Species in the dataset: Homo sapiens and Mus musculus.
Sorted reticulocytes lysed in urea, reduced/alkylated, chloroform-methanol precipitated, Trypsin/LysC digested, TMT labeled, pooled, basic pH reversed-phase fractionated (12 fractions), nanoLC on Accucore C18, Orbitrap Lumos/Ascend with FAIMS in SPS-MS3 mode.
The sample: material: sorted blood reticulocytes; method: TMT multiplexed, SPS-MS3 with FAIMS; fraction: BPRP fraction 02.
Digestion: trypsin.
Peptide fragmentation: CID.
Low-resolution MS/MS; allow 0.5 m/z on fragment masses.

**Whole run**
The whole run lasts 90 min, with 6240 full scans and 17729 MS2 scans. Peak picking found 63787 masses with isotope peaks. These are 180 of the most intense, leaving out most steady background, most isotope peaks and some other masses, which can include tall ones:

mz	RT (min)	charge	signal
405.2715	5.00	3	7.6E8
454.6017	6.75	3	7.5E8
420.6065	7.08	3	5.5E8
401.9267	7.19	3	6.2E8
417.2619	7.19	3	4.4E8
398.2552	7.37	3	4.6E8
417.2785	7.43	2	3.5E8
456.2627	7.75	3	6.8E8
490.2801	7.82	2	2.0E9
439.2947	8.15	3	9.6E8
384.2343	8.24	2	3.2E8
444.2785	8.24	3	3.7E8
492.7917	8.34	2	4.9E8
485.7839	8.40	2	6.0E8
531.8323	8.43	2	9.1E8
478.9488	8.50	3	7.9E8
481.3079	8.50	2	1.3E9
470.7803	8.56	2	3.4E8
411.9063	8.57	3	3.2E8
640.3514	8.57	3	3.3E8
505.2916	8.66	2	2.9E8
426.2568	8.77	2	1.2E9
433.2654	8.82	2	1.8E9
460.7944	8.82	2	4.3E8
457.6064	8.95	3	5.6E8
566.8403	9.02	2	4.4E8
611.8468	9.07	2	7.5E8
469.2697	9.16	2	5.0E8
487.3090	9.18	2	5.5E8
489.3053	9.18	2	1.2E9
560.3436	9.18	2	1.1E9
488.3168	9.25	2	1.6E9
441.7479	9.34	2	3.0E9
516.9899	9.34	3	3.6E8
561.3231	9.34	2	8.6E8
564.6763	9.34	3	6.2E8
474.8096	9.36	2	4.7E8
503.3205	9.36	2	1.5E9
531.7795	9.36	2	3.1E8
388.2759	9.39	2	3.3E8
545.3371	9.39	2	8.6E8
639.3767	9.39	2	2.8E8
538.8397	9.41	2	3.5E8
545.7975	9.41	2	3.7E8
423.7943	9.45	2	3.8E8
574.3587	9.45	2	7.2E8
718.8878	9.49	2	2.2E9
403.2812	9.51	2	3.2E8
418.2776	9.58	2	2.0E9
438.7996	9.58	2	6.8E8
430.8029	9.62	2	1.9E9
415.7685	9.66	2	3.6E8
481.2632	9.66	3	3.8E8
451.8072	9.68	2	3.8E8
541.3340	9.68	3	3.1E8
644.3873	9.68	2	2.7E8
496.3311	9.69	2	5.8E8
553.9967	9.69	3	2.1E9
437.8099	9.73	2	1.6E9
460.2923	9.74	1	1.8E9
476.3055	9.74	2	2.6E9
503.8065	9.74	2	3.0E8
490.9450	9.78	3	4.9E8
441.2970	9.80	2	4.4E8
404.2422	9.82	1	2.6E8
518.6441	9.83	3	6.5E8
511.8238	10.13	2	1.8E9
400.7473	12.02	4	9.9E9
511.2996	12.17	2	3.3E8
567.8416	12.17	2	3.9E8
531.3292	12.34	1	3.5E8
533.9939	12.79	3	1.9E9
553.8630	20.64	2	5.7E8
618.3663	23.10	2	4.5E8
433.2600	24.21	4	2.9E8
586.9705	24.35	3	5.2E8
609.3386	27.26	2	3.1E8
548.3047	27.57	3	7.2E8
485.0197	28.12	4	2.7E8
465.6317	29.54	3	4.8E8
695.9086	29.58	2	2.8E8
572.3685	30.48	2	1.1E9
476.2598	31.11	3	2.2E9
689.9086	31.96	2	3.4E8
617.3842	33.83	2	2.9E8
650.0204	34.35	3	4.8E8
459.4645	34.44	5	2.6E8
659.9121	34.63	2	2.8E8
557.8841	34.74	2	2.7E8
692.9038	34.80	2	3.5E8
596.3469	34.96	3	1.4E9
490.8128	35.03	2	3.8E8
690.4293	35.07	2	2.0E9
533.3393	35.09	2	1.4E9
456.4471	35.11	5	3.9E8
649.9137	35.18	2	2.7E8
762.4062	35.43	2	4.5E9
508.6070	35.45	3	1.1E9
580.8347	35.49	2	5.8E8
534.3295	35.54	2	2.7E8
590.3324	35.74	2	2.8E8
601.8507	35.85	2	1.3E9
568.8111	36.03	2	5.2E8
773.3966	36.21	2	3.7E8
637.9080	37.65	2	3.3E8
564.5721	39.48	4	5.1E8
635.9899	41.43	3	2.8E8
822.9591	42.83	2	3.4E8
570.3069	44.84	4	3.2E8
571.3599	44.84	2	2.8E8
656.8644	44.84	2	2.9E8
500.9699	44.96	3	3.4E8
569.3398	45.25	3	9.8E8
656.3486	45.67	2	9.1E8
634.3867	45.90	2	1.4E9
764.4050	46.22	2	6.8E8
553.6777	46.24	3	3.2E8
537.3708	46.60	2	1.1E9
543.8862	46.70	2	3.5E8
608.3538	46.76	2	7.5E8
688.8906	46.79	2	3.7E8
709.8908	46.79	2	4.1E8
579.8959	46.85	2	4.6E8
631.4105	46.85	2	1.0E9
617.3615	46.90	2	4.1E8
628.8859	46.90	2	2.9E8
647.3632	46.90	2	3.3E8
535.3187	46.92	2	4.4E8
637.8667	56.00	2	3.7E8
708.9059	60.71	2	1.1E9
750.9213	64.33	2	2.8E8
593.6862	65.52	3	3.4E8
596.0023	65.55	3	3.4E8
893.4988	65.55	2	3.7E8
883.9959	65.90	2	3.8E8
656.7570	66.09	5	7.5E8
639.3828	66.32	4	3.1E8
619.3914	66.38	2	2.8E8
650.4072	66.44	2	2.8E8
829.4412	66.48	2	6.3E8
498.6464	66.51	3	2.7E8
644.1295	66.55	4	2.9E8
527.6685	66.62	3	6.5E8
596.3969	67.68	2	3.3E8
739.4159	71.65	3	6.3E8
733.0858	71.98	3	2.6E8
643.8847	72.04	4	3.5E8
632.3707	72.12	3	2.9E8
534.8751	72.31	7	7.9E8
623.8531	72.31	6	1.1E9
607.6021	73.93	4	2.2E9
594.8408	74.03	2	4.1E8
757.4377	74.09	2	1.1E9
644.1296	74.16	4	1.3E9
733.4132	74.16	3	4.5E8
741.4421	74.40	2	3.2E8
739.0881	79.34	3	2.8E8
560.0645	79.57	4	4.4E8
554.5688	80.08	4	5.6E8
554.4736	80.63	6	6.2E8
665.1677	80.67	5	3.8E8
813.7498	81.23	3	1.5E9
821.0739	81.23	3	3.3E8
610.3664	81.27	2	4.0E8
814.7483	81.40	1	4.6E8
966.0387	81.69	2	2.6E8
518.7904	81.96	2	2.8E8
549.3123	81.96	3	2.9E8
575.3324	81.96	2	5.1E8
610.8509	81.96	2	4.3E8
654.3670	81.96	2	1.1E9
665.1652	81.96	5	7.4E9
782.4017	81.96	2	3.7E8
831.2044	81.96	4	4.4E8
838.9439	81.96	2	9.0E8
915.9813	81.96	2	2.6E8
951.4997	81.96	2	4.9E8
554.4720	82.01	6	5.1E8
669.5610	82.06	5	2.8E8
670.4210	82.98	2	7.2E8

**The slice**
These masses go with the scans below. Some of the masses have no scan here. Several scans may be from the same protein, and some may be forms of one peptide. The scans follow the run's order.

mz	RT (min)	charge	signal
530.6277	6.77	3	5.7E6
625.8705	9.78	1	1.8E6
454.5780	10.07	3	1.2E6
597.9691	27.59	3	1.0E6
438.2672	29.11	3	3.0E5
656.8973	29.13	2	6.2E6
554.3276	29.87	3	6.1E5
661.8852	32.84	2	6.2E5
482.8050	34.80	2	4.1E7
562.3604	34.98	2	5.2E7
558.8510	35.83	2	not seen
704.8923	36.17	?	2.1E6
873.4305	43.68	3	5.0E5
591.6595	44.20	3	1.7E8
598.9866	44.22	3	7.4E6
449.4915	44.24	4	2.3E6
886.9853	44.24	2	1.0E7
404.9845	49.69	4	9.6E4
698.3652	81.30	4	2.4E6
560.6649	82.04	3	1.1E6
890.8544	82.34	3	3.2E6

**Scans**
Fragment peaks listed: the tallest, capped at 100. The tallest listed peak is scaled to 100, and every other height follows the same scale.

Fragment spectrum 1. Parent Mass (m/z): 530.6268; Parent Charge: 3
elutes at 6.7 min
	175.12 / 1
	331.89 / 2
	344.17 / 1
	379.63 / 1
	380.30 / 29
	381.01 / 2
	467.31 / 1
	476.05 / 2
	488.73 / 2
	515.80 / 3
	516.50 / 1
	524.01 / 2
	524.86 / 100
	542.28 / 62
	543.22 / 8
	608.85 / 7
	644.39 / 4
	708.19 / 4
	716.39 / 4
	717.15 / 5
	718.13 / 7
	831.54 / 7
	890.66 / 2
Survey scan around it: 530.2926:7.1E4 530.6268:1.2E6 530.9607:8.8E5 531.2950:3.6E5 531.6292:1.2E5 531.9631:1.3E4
Ion assignments: [(542.28, "y_5"), (831.54, "y_8"), (380.30, "b_3++"), (608.85, "b_8++"), (708.19, "b_10++"), (515.80, "b_6-H2O++"), (543.22, "y_5 M+1")]
Possible identities:
1. [TMT6plex]-K[TMT6plex]GDSSDPAAQR (99%)

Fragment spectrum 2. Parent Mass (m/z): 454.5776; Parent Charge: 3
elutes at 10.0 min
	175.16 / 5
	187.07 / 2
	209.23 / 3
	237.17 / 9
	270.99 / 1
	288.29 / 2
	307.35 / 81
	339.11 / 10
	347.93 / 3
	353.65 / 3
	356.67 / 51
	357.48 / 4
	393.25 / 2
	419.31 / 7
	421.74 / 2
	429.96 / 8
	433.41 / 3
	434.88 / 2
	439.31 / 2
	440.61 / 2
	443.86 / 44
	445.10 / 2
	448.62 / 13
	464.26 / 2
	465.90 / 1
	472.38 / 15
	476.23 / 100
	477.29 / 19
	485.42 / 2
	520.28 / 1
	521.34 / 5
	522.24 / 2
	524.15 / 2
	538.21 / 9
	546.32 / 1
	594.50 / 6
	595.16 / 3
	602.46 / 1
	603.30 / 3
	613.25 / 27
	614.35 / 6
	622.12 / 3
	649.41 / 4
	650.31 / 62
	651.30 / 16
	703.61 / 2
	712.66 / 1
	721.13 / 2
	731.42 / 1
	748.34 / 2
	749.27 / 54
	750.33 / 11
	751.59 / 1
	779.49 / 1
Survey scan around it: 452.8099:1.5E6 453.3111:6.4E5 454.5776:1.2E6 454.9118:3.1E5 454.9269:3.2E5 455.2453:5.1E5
Ion assignments: [(175.16, "y_1"), (419.31, "y_3"), (476.23, "y_4"), (613.25, "y_5"), (307.35, "y_5++"), (356.67, "y_6++"), (485.42, "y_9++"), (393.25, "b_1"), (464.26, "b_2"), (521.34, "b_3"), (650.31, "b_4"), (749.27, "b_5"), (443.86, "b_6++"), (472.38, "b_7++"), (538.21, "b_8++"), (594.50, "b_9++"), (448.62, "parent-H2O+++"), (477.29, "y_4 M+1"), (522.24, "b_3 M+1"), (614.35, "y_5 M+1"), (651.30, "b_4 M+1"), (750.33, "b_5 M+1")]
Possible identities:
1. [TMT6plex]-YAGEVHGMIR (99%)

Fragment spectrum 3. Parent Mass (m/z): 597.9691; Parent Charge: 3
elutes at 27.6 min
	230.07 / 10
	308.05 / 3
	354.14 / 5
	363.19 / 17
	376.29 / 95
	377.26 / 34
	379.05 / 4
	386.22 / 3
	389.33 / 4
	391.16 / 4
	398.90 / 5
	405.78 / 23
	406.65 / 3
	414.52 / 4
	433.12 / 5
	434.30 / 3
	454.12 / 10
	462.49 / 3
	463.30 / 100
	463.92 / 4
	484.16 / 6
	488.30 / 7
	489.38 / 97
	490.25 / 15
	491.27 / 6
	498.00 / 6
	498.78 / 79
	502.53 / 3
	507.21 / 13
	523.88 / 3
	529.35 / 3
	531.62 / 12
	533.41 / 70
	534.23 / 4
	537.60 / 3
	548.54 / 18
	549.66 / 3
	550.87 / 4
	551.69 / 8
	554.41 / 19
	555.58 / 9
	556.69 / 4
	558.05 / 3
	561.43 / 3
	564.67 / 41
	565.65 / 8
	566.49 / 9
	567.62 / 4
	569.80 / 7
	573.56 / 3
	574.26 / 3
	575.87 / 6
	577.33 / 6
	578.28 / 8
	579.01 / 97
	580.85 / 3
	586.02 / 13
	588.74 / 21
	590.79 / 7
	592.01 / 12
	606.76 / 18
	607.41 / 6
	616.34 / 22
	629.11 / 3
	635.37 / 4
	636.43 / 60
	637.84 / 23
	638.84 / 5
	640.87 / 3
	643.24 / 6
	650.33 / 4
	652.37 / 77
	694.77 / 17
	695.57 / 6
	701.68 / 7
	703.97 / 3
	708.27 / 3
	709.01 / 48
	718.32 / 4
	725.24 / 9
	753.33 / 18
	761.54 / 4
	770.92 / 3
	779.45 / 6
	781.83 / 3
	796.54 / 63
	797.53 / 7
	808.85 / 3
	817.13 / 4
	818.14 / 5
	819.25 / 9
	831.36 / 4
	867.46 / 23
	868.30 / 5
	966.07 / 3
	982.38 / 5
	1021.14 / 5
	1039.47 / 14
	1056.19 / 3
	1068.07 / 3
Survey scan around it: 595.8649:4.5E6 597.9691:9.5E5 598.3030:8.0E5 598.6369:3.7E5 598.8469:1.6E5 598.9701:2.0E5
Ion assignments: [(376.29, "y_1"), (489.38, "y_2"), (636.43, "y_3"), (796.54, "y_4"), (867.46, "y_5"), (1039.47, "y_7"), (588.74, "y_8++"), (616.34, "b_3"), (753.33, "b_4"), (405.78, "b_5++"), (463.30, "b_6++"), (498.78, "b_7++"), (579.01, "b_8++"), (652.37, "b_9++"), (709.01, "b_10++"), (779.45, "y_4-NH3"), (454.12, "b_6-H2O++"), (592.01, "parent-H2O+++"), (377.26, "y_1 M+1"), (490.25, "y_2 M+1"), (797.53, "y_4 M+1"), (868.30, "y_5 M+1")]
Possible identities:
1. [TMT6plex]-C[Carbamidomethyl]PEHGDAC[Carbamidomethyl]FLK[TMT6plex] (99%)

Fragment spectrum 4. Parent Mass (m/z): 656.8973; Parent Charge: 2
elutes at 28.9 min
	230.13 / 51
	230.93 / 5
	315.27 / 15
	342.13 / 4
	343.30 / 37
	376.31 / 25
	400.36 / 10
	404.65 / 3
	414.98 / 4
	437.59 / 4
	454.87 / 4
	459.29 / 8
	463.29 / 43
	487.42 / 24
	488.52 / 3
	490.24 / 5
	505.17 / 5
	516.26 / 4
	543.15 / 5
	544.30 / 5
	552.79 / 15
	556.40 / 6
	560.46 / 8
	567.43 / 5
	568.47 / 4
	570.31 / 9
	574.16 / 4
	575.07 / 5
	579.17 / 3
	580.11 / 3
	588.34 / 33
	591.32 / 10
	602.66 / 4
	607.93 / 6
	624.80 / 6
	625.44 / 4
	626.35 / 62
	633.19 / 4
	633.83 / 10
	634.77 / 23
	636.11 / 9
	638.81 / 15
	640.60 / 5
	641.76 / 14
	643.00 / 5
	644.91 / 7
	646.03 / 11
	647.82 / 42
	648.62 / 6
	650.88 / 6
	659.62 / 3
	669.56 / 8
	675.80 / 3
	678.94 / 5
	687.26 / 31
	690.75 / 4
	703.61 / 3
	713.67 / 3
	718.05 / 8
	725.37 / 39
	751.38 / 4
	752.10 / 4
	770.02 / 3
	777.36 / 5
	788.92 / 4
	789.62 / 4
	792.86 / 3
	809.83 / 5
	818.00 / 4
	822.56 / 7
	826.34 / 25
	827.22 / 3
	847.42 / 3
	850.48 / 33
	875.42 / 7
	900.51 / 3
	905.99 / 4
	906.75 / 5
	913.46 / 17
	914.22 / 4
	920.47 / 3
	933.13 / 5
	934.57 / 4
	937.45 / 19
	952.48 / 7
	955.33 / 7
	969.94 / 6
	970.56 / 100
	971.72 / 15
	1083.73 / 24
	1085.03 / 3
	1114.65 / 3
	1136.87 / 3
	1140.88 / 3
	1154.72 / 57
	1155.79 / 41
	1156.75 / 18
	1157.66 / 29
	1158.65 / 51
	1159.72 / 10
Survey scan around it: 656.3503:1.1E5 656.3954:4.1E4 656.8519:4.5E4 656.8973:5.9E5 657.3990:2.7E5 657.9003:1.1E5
Ion assignments: [(376.31, "y_1"), (463.29, "y_2"), (626.35, "y_3"), (725.37, "y_4"), (826.34, "y_5"), (913.46, "y_6"), (970.56, "y_7"), (343.30, "b_1"), (400.36, "b_2"), (487.42, "b_3"), (588.34, "b_4"), (687.26, "b_5"), (850.48, "b_6"), (937.45, "b_7"), (952.48, "y_7-H2O"), (570.31, "b_4-H2O"), (315.27, "a_1"), (459.29, "a_3"), (647.82, "parent-H2O++"), (488.52, "b_3 M+1"), (827.22, "y_5 M+1"), (971.72, "y_7 M+1")]
Possible identities:
1. [TMT6plex]-IGSTVYSK[TMT6plex] (99%)

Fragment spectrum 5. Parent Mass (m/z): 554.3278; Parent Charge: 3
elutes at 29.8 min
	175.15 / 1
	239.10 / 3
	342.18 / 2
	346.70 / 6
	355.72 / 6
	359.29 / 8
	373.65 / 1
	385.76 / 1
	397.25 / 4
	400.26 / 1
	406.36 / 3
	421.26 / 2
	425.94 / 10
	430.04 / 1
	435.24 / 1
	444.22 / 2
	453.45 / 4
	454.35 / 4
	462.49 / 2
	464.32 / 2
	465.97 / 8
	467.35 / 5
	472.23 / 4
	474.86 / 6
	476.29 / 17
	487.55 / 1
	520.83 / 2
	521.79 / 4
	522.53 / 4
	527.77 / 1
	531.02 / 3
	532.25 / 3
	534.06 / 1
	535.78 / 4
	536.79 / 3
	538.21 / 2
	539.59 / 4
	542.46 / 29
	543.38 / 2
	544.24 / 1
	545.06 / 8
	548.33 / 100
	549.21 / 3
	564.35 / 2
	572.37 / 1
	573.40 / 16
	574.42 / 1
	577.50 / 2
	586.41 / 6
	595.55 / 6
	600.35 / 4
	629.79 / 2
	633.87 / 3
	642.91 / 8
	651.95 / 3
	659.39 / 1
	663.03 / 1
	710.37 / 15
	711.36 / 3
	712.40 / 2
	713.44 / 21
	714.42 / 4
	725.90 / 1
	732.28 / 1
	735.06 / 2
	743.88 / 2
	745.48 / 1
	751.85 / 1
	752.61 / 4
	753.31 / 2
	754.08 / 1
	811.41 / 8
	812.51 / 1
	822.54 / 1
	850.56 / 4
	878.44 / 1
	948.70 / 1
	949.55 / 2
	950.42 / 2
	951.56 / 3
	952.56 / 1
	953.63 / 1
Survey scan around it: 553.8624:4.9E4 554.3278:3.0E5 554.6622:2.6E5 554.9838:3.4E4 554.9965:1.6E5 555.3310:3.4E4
Ion assignments: [(359.29, "y_3"), (472.23, "y_4"), (573.40, "y_5"), (710.37, "y_6"), (355.72, "y_6++"), (811.41, "y_7"), (406.36, "y_7++"), (474.86, "y_8++"), (600.35, "b_4"), (713.44, "b_5"), (850.56, "b_6"), (425.94, "b_6++"), (951.56, "b_7"), (476.29, "b_7++"), (595.55, "b_9++"), (651.95, "b_10++"), (743.88, "b_12++"), (342.18, "y_3-NH3"), (465.97, "y_8-H2O++"), (642.91, "b_10-H2O++"), (548.33, "parent-H2O+++"), (574.42, "y_5 M+1"), (711.36, "y_6 M+1"), (714.42, "b_5 M+1"), (812.51, "y_7 M+1"), (952.56, "b_7 M+1")]
Possible identities:
1. [TMT6plex]-AVSLLHTHTIPSR (99%)

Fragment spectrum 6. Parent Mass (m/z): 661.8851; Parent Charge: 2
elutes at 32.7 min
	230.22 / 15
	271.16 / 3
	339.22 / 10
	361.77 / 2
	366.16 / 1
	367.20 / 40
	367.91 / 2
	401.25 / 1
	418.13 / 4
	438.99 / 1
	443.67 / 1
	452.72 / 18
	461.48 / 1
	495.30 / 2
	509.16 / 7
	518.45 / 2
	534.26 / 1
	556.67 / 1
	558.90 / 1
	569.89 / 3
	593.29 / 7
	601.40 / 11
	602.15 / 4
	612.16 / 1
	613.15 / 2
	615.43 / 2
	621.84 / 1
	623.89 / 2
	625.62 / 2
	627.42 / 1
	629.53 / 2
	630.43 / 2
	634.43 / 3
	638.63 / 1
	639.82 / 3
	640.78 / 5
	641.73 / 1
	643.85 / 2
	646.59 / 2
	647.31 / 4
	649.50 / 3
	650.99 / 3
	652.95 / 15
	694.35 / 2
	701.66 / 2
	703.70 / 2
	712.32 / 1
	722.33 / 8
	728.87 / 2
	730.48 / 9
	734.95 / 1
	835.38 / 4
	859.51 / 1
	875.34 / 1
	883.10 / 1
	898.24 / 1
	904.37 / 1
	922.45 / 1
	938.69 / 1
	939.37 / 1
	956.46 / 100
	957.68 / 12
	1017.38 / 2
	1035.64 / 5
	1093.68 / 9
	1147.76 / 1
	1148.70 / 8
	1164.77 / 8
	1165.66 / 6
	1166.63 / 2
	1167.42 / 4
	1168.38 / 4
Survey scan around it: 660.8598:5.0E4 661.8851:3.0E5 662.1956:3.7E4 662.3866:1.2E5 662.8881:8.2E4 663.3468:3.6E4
Ion assignments: [(601.40, "y_5"), (730.48, "y_6"), (956.46, "y_8"), (367.20, "b_1"), (593.29, "b_3"), (722.33, "b_4"), (835.38, "b_5"), (1035.64, "b_7"), (1148.70, "b_8"), (271.16, "y_2-NH3"), (452.72, "b_6-H2O++"), (339.22, "a_1"), (652.95, "parent-H2O++")]
Possible identities:
1. [TMT6plex]-HPEELSLLR (99%)

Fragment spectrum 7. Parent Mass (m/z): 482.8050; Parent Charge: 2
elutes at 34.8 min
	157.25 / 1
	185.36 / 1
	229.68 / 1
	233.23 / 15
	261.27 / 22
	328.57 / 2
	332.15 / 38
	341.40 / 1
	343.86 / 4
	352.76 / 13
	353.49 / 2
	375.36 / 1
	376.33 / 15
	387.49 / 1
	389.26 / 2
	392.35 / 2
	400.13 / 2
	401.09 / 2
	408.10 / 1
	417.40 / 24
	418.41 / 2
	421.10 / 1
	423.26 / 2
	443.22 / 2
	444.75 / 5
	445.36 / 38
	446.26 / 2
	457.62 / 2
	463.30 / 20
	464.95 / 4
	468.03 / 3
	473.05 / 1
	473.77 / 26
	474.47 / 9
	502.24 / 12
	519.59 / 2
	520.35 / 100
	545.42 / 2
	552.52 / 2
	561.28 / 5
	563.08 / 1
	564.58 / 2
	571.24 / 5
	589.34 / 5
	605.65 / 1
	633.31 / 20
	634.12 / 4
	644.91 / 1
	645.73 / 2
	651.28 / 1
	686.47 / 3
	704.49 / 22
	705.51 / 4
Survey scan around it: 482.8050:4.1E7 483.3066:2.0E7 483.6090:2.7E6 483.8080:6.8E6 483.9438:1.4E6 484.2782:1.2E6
Ion assignments: [(376.33, "y_1"), (463.30, "y_2"), (520.35, "y_3"), (633.31, "y_4"), (704.49, "y_5"), (352.76, "y_5++"), (261.27, "b_2"), (332.15, "b_3"), (445.36, "b_4"), (502.24, "b_5"), (589.34, "b_6"), (686.47, "y_5-H2O"), (233.23, "a_2"), (473.77, "parent-H2O++"), (634.12, "y_4 M+1"), (705.51, "y_5 M+1")]
Possible identities:
1. FLALGSK[TMT6plex] (98%)

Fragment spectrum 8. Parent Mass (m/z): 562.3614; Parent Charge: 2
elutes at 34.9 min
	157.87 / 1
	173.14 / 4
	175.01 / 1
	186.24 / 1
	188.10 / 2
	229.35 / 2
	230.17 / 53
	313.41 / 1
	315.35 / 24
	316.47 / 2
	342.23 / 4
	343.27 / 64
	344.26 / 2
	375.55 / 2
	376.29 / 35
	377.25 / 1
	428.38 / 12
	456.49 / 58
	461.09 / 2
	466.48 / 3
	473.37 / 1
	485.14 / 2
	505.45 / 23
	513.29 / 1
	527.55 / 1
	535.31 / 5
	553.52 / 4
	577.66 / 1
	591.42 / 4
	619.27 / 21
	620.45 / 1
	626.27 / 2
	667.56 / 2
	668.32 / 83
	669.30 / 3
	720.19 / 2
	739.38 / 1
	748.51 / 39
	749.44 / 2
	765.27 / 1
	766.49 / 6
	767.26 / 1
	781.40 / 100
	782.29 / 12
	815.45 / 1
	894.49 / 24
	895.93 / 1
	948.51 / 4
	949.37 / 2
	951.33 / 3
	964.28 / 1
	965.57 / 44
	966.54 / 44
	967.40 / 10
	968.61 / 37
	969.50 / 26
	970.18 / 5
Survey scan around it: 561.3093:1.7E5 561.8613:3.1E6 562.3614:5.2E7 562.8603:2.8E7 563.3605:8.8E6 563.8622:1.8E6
Ion assignments: [(668.32, "y_6"), (781.40, "y_7"), (343.27, "b_1"), (456.49, "b_2"), (315.35, "a_1"), (428.38, "a_2"), (553.52, "parent-H2O++"), (669.30, "y_6 M+1"), (782.29, "y_7 M+1")]
Possible identities:
1. [TMT6plex]-LLGVHSLR (80%)
2. other (20%)

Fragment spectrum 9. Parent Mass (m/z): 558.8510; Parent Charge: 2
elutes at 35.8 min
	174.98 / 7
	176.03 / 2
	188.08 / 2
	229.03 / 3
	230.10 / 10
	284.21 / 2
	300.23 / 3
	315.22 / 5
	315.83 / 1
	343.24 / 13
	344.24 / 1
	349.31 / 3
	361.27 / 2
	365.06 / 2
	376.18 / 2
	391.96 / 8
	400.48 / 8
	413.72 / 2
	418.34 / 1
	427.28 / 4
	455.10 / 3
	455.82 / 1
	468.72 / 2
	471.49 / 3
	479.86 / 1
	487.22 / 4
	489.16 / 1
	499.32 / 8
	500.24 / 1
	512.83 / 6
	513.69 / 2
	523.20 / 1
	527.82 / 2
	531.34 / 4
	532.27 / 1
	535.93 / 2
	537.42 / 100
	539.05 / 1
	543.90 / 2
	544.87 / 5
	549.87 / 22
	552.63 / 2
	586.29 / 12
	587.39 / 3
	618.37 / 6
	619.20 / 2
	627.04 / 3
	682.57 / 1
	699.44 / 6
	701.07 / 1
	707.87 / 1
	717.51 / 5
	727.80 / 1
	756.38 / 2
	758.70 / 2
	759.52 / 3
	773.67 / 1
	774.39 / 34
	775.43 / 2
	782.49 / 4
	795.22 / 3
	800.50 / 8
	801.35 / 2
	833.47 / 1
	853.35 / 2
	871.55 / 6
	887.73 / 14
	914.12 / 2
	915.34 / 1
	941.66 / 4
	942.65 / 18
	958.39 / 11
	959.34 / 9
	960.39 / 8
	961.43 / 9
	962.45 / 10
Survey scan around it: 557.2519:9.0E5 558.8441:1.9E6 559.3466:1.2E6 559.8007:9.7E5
Ion assignments: [(174.98, "y_1"), (531.34, "y_5"), (618.37, "y_6"), (717.51, "y_7"), (774.39, "y_8"), (343.24, "b_1"), (499.32, "b_3"), (586.29, "b_4"), (800.50, "b_6"), (871.55, "b_7"), (942.65, "b_8"), (229.03, "y_2-NH3"), (300.23, "y_3-NH3"), (756.38, "y_8-H2O"), (782.49, "b_6-H2O"), (315.22, "a_1"), (471.49, "a_3"), (549.87, "parent-H2O++"), (500.24, "b_3 M+1"), (532.27, "y_5 M+1"), (587.39, "b_4 M+1"), (619.20, "y_6 M+1"), (775.43, "y_8 M+1"), (801.35, "b_6 M+1")]
Possible identities:
1. [TMT6plex]-LGVSLTAAR (99%)

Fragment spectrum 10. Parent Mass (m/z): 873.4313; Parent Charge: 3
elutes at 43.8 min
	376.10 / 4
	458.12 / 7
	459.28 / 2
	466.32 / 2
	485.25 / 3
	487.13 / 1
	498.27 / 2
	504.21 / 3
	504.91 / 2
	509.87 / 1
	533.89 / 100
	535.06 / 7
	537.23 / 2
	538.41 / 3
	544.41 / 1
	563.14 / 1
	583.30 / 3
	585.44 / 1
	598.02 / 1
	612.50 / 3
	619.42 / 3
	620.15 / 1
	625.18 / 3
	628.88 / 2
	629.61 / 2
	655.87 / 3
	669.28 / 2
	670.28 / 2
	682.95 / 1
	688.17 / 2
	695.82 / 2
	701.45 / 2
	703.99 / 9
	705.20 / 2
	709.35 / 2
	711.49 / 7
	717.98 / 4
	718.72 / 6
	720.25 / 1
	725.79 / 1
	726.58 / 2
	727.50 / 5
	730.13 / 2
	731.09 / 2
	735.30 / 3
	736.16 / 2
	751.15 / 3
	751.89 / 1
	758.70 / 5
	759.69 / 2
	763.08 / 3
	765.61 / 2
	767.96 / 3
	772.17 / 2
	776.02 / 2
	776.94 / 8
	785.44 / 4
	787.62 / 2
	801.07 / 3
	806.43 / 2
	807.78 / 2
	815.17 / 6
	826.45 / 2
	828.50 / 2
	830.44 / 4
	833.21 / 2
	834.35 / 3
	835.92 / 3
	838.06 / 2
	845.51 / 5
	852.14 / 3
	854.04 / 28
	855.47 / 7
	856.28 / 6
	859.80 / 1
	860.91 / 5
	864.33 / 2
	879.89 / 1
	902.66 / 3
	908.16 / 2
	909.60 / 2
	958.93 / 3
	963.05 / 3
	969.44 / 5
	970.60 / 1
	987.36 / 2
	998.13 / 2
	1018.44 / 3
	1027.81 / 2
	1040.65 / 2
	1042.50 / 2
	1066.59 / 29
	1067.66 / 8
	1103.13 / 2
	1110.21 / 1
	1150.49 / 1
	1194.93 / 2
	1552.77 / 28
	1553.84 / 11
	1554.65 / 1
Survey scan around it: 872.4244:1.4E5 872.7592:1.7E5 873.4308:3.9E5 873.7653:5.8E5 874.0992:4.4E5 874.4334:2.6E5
Ion assignments: [(376.10, "y_1"), (504.21, "y_2"), (969.44, "y_7"), (1066.59, "y_8"), (533.89, "y_8++"), (669.28, "b_6"), (727.50, "b_13++"), (1552.77, "b_14"), (776.94, "b_14++"), (855.47, "y_6-NH3"), (970.60, "y_7 M+1"), (1067.66, "y_8 M+1"), (1553.84, "b_14 M+1")]
Possible identities:
1. SHLMSLYSAC[Carbamidomethyl]SSEVPPGPVDQK[TMT6plex] (90%)

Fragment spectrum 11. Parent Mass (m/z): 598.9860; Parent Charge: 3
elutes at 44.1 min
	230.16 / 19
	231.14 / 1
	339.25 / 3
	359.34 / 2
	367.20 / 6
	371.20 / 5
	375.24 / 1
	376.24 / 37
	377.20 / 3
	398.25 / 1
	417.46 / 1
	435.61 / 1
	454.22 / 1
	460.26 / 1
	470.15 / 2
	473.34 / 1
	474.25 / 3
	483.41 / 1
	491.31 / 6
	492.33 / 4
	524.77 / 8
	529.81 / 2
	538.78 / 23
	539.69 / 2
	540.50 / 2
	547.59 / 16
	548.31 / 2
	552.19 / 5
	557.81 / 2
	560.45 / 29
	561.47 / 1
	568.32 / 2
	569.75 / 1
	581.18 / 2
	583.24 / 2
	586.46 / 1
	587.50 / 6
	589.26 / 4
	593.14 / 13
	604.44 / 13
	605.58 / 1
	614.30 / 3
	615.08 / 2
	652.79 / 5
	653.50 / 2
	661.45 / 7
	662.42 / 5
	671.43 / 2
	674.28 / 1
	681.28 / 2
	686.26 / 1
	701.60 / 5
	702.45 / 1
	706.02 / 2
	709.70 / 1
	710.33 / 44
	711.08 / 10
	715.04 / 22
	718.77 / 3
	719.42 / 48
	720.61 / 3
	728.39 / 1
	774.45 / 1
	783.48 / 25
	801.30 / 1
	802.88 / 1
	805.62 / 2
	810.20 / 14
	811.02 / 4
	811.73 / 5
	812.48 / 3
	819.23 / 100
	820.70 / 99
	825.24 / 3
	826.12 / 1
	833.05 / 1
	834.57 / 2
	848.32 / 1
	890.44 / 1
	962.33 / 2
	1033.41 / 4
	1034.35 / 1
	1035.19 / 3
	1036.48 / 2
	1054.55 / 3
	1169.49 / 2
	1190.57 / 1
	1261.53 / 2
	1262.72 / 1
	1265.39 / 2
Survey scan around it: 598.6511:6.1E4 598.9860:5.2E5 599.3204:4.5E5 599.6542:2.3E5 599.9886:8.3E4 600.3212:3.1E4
Ion assignments: [(376.24, "y_1"), (491.31, "y_2"), (604.44, "y_3"), (719.42, "y_4"), (557.81, "y_7++"), (614.30, "y_8++"), (671.43, "y_9++"), (715.04, "y_10++"), (367.20, "b_1"), (681.28, "b_4"), (812.48, "b_5"), (538.78, "b_7++"), (652.79, "b_9++"), (710.33, "b_10++"), (474.25, "y_2-NH3"), (339.25, "a_1"), (593.14, "parent-H2O+++"), (377.20, "y_1 M+1"), (605.58, "y_3 M+1"), (720.61, "y_4 M+1")]
Possible identities:
1. [TMT6plex]-HSNLMLEDLDK[TMT6plex] with a sodium ion in place of a proton (+21.982 Da) (unlocalised) (90%)

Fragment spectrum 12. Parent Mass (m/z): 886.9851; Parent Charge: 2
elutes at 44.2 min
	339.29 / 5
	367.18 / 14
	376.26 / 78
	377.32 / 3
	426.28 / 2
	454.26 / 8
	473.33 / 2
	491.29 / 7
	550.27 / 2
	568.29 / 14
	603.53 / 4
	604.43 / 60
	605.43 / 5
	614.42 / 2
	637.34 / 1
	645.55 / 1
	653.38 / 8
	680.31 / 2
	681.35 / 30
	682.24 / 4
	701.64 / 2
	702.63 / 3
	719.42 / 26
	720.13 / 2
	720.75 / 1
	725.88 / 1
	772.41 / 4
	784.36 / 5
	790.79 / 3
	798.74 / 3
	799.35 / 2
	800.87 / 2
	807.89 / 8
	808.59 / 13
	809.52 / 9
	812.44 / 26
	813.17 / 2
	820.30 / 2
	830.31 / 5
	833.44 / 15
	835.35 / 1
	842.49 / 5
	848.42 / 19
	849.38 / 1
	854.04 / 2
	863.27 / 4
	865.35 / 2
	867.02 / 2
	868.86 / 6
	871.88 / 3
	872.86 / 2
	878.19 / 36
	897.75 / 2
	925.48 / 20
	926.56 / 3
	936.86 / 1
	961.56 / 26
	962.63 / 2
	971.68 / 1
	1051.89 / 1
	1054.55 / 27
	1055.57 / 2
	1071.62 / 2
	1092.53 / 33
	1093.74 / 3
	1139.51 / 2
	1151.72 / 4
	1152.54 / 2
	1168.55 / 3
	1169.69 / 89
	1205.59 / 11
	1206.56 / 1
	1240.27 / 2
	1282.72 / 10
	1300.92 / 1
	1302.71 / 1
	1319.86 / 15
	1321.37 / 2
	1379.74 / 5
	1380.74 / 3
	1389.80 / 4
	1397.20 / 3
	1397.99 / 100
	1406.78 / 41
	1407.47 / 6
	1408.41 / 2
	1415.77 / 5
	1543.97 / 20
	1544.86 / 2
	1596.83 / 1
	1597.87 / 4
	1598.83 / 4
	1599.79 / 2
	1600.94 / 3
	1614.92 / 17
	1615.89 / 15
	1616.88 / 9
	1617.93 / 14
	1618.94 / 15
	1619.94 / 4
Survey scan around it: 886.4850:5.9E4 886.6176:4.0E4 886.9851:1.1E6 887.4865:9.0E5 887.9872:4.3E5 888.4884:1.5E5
Compared with scan 11, the neutral mass is about 21.98 Da lighter. Recurring here: that scan's b_1, b_4, b_5, y_1, y_2, y_3 and y_4. Shifted by that mass, divided by the ion's charge: scan 11's y_8++ to 603.53.
Ion assignments: [(376.26, "y_1"), (491.29, "y_2"), (604.43, "y_3"), (719.42, "y_4"), (848.42, "y_5"), (961.56, "y_6"), (1092.53, "y_7"), (1205.59, "y_8"), (603.53, "y_8++"), (1319.86, "y_9"), (1406.78, "y_10"), (367.18, "b_1"), (454.26, "b_2"), (568.29, "b_3"), (681.35, "b_4"), (812.44, "b_5"), (925.48, "b_6"), (1054.55, "b_7"), (1169.69, "b_8"), (1282.72, "b_9"), (1389.80, "y_10-NH3"), (1379.74, "b_10-H2O"), (339.29, "a_1"), (426.28, "a_2"), (653.38, "a_4"), (878.19, "parent-H2O++"), (377.32, "y_1 M+1"), (605.43, "y_3 M+1"), (682.24, "b_4 M+1"), (849.38, "y_5 M+1"), (926.56, "b_6 M+1"), (962.63, "y_6 M+1"), (1055.57, "b_7 M+1"), (1206.56, "y_8 M+1")]
Possible identities:
1. [TMT6plex]-HSNLMLEDLDK[TMT6plex] (99%)

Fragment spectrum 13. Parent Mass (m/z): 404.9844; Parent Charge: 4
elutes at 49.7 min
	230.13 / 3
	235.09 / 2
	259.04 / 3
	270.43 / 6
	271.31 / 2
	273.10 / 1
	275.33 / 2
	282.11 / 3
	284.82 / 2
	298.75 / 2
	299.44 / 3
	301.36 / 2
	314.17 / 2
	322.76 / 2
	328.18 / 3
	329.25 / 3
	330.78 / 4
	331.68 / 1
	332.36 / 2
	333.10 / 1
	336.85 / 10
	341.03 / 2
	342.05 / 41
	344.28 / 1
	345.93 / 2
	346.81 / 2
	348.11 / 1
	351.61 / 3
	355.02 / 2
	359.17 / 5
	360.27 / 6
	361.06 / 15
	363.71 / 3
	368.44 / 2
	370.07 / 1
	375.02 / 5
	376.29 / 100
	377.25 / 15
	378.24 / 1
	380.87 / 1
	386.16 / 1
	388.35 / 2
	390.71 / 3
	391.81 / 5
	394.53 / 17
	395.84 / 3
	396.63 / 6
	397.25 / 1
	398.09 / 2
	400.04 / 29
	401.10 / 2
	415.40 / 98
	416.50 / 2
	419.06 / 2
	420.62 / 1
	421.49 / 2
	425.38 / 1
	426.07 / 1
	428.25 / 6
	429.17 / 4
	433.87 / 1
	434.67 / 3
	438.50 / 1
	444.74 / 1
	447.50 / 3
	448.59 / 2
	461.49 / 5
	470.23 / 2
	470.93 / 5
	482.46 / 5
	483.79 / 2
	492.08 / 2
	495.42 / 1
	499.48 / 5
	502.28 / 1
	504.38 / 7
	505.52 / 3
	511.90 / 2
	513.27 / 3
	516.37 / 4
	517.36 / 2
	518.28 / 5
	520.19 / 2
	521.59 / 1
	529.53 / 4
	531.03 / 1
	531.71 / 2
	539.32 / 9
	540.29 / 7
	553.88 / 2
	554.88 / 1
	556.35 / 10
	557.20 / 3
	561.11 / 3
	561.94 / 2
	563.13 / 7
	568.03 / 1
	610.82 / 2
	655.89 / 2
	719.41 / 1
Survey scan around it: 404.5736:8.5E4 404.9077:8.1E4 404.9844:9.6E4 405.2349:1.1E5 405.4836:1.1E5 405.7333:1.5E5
Ion assignments: [(376.29, "y_1"), (539.32, "y_2")]
Possible identities:
1. [TMT6plex]-THERDPIYK[TMT6plex] (98%)

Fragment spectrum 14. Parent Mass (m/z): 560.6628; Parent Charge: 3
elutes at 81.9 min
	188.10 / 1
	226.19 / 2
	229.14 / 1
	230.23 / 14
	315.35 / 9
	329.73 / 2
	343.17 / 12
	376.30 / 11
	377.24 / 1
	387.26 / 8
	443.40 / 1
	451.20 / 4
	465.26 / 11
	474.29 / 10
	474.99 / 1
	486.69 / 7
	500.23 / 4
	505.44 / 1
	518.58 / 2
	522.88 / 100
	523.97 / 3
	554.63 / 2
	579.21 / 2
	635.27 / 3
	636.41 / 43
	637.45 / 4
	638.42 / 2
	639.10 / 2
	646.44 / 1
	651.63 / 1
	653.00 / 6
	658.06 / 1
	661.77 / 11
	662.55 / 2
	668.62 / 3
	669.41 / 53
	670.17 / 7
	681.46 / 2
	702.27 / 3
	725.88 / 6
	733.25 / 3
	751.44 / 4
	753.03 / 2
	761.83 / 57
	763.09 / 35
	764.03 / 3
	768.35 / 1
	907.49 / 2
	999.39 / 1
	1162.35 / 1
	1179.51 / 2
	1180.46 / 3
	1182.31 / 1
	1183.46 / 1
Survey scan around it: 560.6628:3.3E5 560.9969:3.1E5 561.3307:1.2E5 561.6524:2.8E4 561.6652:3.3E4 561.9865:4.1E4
Ion assignments: -
Possible identities: no reliable match

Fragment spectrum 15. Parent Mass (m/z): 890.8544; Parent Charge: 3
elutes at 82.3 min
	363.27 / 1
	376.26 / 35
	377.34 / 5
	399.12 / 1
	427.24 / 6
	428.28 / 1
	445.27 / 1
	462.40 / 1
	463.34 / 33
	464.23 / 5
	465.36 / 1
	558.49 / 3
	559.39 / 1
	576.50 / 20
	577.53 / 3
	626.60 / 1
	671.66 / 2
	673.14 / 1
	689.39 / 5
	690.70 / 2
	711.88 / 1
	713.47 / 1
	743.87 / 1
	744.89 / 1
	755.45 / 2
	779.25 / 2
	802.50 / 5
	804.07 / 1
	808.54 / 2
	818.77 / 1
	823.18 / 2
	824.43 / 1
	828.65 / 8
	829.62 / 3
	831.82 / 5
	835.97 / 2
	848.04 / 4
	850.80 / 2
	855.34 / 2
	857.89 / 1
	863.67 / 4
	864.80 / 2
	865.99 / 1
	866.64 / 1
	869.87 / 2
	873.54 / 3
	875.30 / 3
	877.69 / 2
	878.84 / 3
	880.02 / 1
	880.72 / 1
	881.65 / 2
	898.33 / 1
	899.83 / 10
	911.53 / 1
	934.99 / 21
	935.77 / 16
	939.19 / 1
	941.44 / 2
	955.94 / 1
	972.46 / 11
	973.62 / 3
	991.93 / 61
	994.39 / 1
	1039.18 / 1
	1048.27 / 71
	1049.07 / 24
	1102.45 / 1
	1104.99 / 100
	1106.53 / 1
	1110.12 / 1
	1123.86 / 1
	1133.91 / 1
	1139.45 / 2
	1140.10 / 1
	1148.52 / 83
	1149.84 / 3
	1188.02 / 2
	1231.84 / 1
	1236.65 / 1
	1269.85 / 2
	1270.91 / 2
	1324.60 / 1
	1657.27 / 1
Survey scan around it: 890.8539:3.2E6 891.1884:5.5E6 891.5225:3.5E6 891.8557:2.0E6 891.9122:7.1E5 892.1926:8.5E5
Ion assignments: [(376.26, "y_1"), (463.34, "y_2"), (576.50, "y_3"), (689.39, "y_4"), (802.50, "y_5"), (972.46, "b_8"), (828.65, "b_15++"), (934.99, "b_18++"), (991.93, "b_19++"), (1048.27, "b_20++"), (1104.99, "b_21++"), (1148.52, "b_22++"), (899.83, "y_16++ or b_17++"), (377.34, "y_1 M+1"), (464.23, "y_2 M+1"), (577.53, "y_3 M+1"), (973.62, "b_8 M+1")]
Possible identities:
1. [TMT6plex]-AASQGTQVPTVTEGVAAALLLSK[TMT6plex] (90%)

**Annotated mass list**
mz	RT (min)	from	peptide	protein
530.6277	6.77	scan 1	[TMT6plex]-K[TMT6plex]GDSSDPAAQR	Ttf2
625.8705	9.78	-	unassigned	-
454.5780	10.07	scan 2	[TMT6plex]-YAGEVHGMIR	Pi4ka
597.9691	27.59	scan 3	[TMT6plex]-C[Carbamidomethyl]PEHGDAC[Carbamidomethyl]FLK[TMT6plex]	Ttf2
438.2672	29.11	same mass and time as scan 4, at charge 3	[TMT6plex]-IGSTVYSK[TMT6plex]	Saal1
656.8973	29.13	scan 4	[TMT6plex]-IGSTVYSK[TMT6plex]	Saal1
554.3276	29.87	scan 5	[TMT6plex]-AVSLLHTHTIPSR	Gcn1
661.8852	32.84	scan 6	[TMT6plex]-HPEELSLLR	Fermt3
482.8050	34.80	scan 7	FLALGSK[TMT6plex]	Epb41 (or a close relative)
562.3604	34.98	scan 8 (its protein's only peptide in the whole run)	[TMT6plex]-LLGVHSLR (uncertain)	PIP5KL1, if the peptide is right (rests on one peptide)
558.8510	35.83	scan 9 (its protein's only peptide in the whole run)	[TMT6plex]-LGVSLTAAR	Elp6 (rests on one peptide)
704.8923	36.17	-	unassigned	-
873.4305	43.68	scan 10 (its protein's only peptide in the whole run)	SHLMSLYSAC[Carbamidomethyl]SSEVPPGPVDQK[TMT6plex]	Bag2 (rests on one peptide)
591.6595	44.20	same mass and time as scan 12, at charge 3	[TMT6plex]-HSNLMLEDLDK[TMT6plex]	Epb41 (or a close relative)
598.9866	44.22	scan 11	[TMT6plex]-HSNLMLEDLDK[TMT6plex] with a sodium ion in place of a proton (+21.982 Da); the site is not settled	Epb41 (or a close relative)
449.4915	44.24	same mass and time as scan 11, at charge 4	[TMT6plex]-HSNLMLEDLDK[TMT6plex], carrying a sodium ion in place of a proton (+21.982 Da) at an undetermined site	Epb41 (or a close relative)
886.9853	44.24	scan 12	[TMT6plex]-HSNLMLEDLDK[TMT6plex]	Epb41 (or a close relative)
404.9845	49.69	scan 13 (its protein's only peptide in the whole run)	[TMT6plex]-THERDPIYK[TMT6plex]	Casp12 (rests on one peptide)
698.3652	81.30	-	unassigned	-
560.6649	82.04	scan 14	unassigned	-
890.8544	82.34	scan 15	[TMT6plex]-AASQGTQVPTVTEGVAAALLLSK[TMT6plex]	Gcn1

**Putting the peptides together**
- Scans 1 and 3: 2 peptides of Transcription termination factor 2 (Ttf2, Q5NC05). These scans cover residues 6-16 and 380-390 of its 1138 residues.
- Scans 5 and 15: 2 peptides of Stalled ribosome sensor GCN1 (Gcn1, E9PVA8). These scans cover residues 476-498 and 950-962 of its 2671 residues.
- Scans 7, 11 and 12: 2 peptides of Protein 4.1 (Epb41, P48193). These scans cover residues 501-507 and 657-667 of its 858 residues. Each could also come from a close relative.